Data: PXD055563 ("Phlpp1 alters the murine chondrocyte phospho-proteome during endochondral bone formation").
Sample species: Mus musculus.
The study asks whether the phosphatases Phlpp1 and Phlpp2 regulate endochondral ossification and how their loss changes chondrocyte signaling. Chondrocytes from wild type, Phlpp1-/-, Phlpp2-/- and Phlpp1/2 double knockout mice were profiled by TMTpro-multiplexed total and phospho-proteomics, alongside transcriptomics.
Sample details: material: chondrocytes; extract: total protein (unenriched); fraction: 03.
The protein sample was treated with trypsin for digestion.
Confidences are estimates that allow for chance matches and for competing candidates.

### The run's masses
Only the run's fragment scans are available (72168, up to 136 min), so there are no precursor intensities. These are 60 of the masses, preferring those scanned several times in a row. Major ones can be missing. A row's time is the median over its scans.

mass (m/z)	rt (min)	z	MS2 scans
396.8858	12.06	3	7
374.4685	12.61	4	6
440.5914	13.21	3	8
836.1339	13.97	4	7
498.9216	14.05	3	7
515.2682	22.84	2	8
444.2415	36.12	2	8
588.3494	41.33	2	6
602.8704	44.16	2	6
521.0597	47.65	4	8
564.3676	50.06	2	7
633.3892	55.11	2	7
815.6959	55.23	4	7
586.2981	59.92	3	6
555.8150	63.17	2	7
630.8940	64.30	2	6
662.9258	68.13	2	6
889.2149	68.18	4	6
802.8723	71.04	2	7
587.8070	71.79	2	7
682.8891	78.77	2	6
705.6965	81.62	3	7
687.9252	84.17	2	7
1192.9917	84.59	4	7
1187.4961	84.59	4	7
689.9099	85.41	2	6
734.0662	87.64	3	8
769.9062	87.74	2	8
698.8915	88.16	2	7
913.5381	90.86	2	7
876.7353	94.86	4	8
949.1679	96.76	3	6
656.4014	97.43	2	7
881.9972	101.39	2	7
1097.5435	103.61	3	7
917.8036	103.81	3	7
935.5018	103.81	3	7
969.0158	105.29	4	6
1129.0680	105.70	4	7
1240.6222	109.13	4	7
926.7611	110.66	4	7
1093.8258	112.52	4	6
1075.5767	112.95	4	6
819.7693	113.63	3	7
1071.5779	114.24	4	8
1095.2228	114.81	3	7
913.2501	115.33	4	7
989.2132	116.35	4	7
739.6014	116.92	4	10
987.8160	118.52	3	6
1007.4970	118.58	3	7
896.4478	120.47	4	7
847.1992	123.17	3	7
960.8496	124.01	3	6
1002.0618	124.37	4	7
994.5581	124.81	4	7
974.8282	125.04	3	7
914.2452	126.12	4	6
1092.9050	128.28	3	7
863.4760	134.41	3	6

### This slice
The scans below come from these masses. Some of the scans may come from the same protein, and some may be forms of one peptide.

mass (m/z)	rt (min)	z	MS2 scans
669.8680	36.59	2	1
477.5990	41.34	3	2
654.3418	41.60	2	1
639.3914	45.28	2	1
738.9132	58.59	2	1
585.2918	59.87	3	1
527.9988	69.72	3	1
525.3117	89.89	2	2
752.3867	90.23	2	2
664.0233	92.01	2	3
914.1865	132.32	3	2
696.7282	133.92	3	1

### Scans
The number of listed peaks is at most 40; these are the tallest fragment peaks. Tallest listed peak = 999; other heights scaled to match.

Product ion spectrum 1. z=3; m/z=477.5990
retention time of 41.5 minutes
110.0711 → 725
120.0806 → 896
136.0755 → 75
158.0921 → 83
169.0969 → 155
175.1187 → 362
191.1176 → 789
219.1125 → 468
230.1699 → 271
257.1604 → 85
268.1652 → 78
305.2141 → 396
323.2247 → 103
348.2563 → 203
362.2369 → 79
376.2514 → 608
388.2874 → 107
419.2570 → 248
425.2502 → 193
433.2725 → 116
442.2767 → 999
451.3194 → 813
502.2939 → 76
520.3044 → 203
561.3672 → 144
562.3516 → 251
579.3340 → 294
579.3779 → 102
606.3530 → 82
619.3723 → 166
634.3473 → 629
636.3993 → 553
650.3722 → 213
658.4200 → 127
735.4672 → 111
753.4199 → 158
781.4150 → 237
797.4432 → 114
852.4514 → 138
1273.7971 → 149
Peptide: (tmtpro)-NTNFAHPAVR (prob. 99%)
Matched peaks:
ion	m/z
y1 +R	175.1187
y4 +PAV	442.2767
y5 +H	579.3340
y6 +A	650.3722
y7 +F	797.4432
b1 +(tmtpro)-N	419.2570
b2 +T	520.3044
b3 +N	634.3473
b4 +F	781.4150
b5 +A	852.4514
y1-NH3	158.0921
y2-NH3	257.1604
y4-NH3	425.2502
b2-H2O	502.2939
a3	606.3530
a4	753.4199
int PA	169.0969
int FA-CO	191.1176
int FA	219.1125
int PAV	268.1652
H immonium	110.0711
F immonium	120.0806
whole tag	305.2141

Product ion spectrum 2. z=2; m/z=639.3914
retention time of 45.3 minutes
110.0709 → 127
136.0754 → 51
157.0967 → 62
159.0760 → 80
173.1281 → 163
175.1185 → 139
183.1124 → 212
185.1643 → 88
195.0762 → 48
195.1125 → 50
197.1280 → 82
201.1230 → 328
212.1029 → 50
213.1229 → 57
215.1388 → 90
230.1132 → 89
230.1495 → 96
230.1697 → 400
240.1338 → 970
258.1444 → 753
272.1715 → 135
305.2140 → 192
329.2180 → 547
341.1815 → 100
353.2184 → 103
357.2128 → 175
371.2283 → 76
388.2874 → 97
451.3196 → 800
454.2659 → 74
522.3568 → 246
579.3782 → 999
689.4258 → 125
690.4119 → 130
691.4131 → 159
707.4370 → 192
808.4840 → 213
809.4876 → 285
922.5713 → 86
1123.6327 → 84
Peptide: VTGVITQGAK(tmtpro) (prob. 99%)
Matched peaks:
ion	m/z
y1 +K(tmtpro)	451.3196
y2 +A	522.3568
y3 +G	579.3782
y4 +Q	707.4370
y5 +T	808.4840
b2 +VT	201.1230
b3 +G	258.1444
b4 +V	357.2128
y4-H2O	689.4258
y4-NH3	690.4119
b2-H2O	183.1124
b3-H2O	240.1338
a2	173.1281
a3	230.1495
a4	329.2180
int GV	157.0967
int TG	159.0760
int IT-H2O	197.1280
int TQ-H2O	212.1029
int IT	215.1388
int TQ	230.1132
int TGVI	371.2283
whole tag	305.2140

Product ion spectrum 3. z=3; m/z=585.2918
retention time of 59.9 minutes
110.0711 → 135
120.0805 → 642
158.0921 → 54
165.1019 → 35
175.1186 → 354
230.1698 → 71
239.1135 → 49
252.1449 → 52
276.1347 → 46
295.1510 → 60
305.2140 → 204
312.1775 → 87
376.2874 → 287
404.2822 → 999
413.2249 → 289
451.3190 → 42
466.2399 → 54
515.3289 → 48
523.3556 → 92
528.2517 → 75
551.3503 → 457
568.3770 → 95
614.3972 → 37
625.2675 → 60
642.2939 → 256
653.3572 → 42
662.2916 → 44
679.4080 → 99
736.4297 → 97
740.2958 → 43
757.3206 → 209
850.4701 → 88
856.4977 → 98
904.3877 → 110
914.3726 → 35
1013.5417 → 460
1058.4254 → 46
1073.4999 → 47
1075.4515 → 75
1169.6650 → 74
Peptide: (tmtpro)-VFQGNFDNDTHR (prob. 99%)
Matched peaks:
ion	m/z
y1 +R	175.1186
y2 +H	312.1775
y3 +T	413.2249
y4 +D	528.2517
y5 +N	642.2939
y6 +D	757.3206
y7 +F	904.3877
y9 +GN	1075.4515
b1 +(tmtpro)-V	404.2822
b2 +F	551.3503
b3 +Q	679.4080
b4 +G	736.4297
b5 +N	850.4701
y1-NH3	158.0921
y2-NH3	295.1510
y5-NH3	625.2675
y6-NH3	740.2958
y9-NH3	1058.4254
a1	376.2874
a2	523.3556
int TH	239.1135
int FQ	276.1347
H immonium	110.0711
F immonium	120.0805
whole tag	305.2140

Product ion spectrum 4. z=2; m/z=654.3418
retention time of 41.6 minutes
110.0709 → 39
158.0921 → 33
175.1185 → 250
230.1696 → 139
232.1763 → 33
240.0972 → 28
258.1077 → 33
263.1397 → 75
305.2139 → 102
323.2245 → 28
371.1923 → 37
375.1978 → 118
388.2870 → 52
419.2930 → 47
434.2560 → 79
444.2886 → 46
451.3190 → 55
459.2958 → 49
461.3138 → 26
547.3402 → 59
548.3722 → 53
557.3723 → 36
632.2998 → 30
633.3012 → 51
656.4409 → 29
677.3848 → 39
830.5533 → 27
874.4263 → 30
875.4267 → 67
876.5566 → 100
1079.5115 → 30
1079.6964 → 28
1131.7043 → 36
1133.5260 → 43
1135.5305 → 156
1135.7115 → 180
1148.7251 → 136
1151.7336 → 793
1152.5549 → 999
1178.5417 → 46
Peptide: (tmtpro)-ELEQEAER (prob. 90%)
Matched peaks:
ion	m/z
y1 +R	175.1185
y3 +AE	375.1978
y5 +QE	632.2998
y7 +LE	874.4263
b1 +(tmtpro)-E	434.2560
b2 +L	547.3402
y1-NH3	158.0921
whole tag	305.2139

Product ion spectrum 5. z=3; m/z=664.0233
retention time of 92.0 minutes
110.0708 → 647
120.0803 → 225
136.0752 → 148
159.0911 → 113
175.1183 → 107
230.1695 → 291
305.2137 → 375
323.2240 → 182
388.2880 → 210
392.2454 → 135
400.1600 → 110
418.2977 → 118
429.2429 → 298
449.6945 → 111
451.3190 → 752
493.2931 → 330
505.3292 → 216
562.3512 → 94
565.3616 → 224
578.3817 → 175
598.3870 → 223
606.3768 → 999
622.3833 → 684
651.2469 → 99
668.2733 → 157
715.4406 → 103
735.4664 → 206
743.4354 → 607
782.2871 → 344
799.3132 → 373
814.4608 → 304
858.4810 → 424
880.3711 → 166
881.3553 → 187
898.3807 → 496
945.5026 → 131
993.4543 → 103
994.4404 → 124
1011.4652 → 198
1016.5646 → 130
Peptide: QHSNSNMVIMLIGNK(tmtpro) (prob. 99%)
Matched peaks:
ion	m/z
y1 +K(tmtpro)	451.3190
y2 +N	565.3616
y3 +G	622.3833
y4 +I	735.4664
b6	668.2733
b7 +M	799.3132
b7++	400.1600
b8 +V	898.3807
b8++	449.6945
b9 +I	1011.4652
b6-NH3	651.2469
b7-NH3	782.2871
b8-H2O	880.3711
b8-NH3	881.3553
b9-H2O	993.4543
b9-NH3	994.4404
H immonium	110.0708
whole tag	305.2137

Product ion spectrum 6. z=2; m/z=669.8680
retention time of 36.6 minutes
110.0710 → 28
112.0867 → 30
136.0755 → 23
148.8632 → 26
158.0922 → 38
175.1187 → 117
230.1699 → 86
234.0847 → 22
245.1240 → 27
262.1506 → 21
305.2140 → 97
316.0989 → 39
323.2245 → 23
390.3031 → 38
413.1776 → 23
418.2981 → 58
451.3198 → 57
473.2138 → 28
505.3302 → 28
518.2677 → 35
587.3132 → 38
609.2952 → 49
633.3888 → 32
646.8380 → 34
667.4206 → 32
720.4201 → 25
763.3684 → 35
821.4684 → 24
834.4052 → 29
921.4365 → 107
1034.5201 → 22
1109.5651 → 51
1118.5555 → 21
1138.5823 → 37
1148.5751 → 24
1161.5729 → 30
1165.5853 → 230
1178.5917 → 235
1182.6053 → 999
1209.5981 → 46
Peptide: (tmtpro)-LSAGSTAGQSR (prob. 99%)
Matched peaks:
ion	m/z
y1 +R	175.1187
y2 +S	262.1506
y5 +AGQ	518.2677
y8 +GST	763.3684
y9 +A	834.4052
y10 +S	921.4365
b1 +(tmtpro)-L	418.2981
b2 +S	505.3302
b4 +AG	633.3888
b5 +S	720.4201
b6 +T	821.4684
y1-NH3	158.0922
y2-NH3	245.1240
a1	390.3031
R-NH3 immonium	112.0867
whole tag	305.2140

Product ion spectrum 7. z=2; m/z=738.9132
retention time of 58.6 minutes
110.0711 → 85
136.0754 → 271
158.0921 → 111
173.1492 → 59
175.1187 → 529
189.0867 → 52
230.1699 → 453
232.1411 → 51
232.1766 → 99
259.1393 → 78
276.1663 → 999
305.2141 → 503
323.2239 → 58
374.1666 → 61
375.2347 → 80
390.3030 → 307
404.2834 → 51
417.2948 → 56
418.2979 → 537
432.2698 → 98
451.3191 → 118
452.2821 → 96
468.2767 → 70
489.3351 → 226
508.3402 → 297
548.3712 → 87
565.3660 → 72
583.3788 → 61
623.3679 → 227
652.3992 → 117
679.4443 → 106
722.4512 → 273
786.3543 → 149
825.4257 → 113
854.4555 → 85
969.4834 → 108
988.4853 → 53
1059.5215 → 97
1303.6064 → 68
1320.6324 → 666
Peptide: (tmtpro)-IAYSN(deam)DGK(tmtpro) (prob. 98%)
Matched peaks:
ion	m/z
y1 +K(tmtpro)	451.3191
y2 +G	508.3402
y3 +D	623.3679
y5 +SN(deam)	825.4257
y6 +Y	988.4853
y7 +A	1059.5215
b1 +(tmtpro)-I	418.2979
b2 +A	489.3351
b3 +Y	652.3992
b5 +SN(deam)	854.4555
b6 +D	969.4834
a1	390.3030
Y immonium	136.0754
whole tag	305.2141

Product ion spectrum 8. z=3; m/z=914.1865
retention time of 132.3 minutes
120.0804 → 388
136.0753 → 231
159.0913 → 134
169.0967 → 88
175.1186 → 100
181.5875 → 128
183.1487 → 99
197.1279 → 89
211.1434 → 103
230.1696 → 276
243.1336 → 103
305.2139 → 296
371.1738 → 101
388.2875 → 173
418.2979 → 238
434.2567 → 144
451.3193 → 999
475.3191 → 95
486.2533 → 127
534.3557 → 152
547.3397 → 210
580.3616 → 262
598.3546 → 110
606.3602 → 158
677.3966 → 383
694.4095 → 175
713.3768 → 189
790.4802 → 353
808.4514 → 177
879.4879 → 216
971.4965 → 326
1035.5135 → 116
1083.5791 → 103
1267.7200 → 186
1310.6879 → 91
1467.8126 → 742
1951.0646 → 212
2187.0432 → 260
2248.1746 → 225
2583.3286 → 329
Peptide: (tmtpro)-IGMAIPAMAIPPVIMNTLEK(tmtpro) and a sodium ion in place of a proton (+21.982 Da), position not fixed by the fragments (prob. 40%)
Matched peaks:
ion	m/z
y1 +K(tmtpro)	451.3193
y15	1951.0646
b1 +(tmtpro)-I	418.2979
b2 +G	475.3191
b3 +M	606.3602
b4 +A	677.3966
b5 +I	790.4802
int PAMA	371.1738
whole tag	305.2139

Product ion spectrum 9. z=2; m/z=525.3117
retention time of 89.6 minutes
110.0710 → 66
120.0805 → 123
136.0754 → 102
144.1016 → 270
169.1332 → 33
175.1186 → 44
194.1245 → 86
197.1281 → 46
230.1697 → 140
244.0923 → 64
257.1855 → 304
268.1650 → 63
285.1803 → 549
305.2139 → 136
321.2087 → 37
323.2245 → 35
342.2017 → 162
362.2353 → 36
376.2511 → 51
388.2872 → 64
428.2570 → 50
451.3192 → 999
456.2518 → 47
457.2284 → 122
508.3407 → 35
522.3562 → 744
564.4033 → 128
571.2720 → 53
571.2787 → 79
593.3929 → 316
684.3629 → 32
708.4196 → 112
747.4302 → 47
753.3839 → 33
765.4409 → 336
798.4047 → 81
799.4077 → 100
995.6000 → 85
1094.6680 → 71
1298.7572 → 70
Peptide: LDLDAAK(tmtpro) (prob. 95%)
Matched peaks:
ion	m/z
y1 +K(tmtpro)	451.3192
y2 +A	522.3562
y3 +A	593.3929
y4 +D	708.4196
b3 +LDL	342.2017
b4 +D	457.2284
whole tag	305.2139

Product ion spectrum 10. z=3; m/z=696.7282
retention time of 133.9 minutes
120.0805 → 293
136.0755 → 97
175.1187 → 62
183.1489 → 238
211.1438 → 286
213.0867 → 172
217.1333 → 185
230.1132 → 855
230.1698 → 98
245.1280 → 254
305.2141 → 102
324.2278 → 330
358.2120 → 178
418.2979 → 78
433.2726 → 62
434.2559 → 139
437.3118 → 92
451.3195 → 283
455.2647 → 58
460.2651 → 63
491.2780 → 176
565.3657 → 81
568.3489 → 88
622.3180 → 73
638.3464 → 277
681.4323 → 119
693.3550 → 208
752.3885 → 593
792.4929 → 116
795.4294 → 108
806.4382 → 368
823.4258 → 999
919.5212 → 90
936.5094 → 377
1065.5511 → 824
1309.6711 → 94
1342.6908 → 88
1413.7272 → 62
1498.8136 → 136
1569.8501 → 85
Peptide: (tmtpro)-EGFNALEPFLPILIPN (prob. 99%)
Matched peaks:
ion	m/z
y2 +PN	230.1132
b1 +(tmtpro)-E	434.2559
b2 +G	491.2780
b3 +F	638.3464
b4 +N	752.3885
b5 +A	823.4258
b6 +L	936.5094
b7 +E	1065.5511
b9 +PF	1309.6711
y2-NH3	213.0867
a5	795.4294
int LP-CO	183.1489
int LP	211.1438
int PF-CO	217.1333
int PF	245.1280
int LPI	324.2278
int PFL	358.2120
int LPIL	437.3118
int PFLP	455.2647
int PFLPI	568.3489
int PFLPIL	681.4323
F immonium	120.0805
whole tag	305.2141

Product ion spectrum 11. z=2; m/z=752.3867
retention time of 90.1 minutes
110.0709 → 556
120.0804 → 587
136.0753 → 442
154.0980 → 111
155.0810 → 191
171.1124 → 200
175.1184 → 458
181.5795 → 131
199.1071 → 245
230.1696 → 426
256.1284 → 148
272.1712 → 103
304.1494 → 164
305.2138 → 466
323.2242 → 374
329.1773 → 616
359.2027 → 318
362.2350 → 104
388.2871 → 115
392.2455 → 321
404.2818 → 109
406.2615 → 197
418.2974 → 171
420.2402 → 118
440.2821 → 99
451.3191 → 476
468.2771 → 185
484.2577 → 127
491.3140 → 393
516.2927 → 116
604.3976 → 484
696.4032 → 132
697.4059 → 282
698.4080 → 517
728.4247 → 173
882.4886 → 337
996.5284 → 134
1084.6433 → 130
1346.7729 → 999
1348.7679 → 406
Peptide: (tmtpro)-SVLYDNFGPTS (prob. 99%)
Matched peaks:
ion	m/z
y3 +PTS	304.1494
b1 +(tmtpro)-S	392.2455
b2 +V	491.3140
b3 +L	604.3976
b5 +YD	882.4886
b6 +N	996.5284
int GPT	256.1284
F immonium	120.0804
Y immonium	136.0753
whole tag	305.2138

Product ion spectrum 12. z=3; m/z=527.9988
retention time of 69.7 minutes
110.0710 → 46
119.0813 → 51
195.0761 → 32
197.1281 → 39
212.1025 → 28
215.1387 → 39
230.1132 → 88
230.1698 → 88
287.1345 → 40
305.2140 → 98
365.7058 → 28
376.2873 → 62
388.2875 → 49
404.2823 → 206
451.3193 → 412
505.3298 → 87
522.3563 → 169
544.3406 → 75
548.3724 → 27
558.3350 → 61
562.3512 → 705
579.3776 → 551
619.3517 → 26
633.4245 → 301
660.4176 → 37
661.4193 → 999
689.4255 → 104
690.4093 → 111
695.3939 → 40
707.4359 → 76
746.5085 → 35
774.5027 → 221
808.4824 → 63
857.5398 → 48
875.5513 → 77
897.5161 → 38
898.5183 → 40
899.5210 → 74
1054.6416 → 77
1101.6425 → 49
Relative to scan 2, the neutral mass is about 304.21 Da heavier. The peaks in common include that scan's y1, y2, y3, y4 and y5. Moved by the same mass: scan 2's b2 to 505.3298, b3 to 562.3512, b4 to 661.4193.
Peptide: (tmtpro)-VTGVITQGAK(tmtpro) (prob. 99%)
Matched peaks:
ion	m/z
y1 +K(tmtpro)	451.3193
y2 +A	522.3563
y3 +G	579.3776
y4 +Q	707.4359
y5 +T	808.4824
b1 +(tmtpro)-V	404.2823
b2 +T	505.3298
b3 +G	562.3512
b4 +V	661.4193
b5 +I	774.5027
b6 +T	875.5513
y4-H2O	689.4255
y4-NH3	690.4093
b3-H2O	544.3406
b6-H2O	857.5398
a1	376.2873
a4	633.4245
a5	746.5085
int IT-H2O	197.1281
int TQ-H2O	212.1025
int IT	215.1387
int TQ	230.1132
int TQG	287.1345
whole tag	305.2140

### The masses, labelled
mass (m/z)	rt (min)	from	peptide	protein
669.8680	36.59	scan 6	(tmtpro)-LSAGSTAGQSR	Kif7
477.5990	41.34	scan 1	(tmtpro)-NTNFAHPAVR	Dap3
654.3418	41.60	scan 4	(tmtpro)-ELEQEAER	Kif7 (or a close relative)
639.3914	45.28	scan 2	VTGVITQGAK(tmtpro)	Edil3
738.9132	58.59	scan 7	(tmtpro)-IAYSN(deam)DGK(tmtpro)	Edil3
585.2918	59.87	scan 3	(tmtpro)-VFQGNFDNDTHR	Edil3
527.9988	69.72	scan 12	(tmtpro)-VTGVITQGAK(tmtpro)	Edil3
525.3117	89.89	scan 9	LDLDAAK(tmtpro)	Sh3glb1
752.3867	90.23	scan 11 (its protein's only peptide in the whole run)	(tmtpro)-SVLYDNFGPTS	Pusl1 (rests on one peptide)
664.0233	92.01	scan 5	QHSNSNMVIMLIGNK(tmtpro)	Rab2a
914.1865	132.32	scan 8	(tmtpro)-IGMAIPAMAIPPVIMNTLEK(tmtpro) with a sodium ion in place of a proton (+21.982 Da); the site is not settled (only a guess)	Sfxn3, if the peptide is right
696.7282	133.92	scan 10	(tmtpro)-EGFNALEPFLPILIPN	Dap3

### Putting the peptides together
- Scans 1 and 10: 2 peptides of Small ribosomal subunit protein mS29 (Dap3, Q9ER88). These scans cover residues 107-116 and 325-340 of its 391 residues.
- Scans 2, 3, 7 and 12: 3 peptides of EGF-like repeat and discoidin I-like domain-containing protein 3 (Edil3, O35474). These scans cover residues 226-235, 248-255 and 432-443 of its 480 residues.
- Scans 4 and 6: 2 peptides of Kinesin family member 7 (Kif7, J3QNW9). These scans cover residues 752-759 and 1216-1226 of its 1348 residues. 1 of the peptides could also come from a close relative.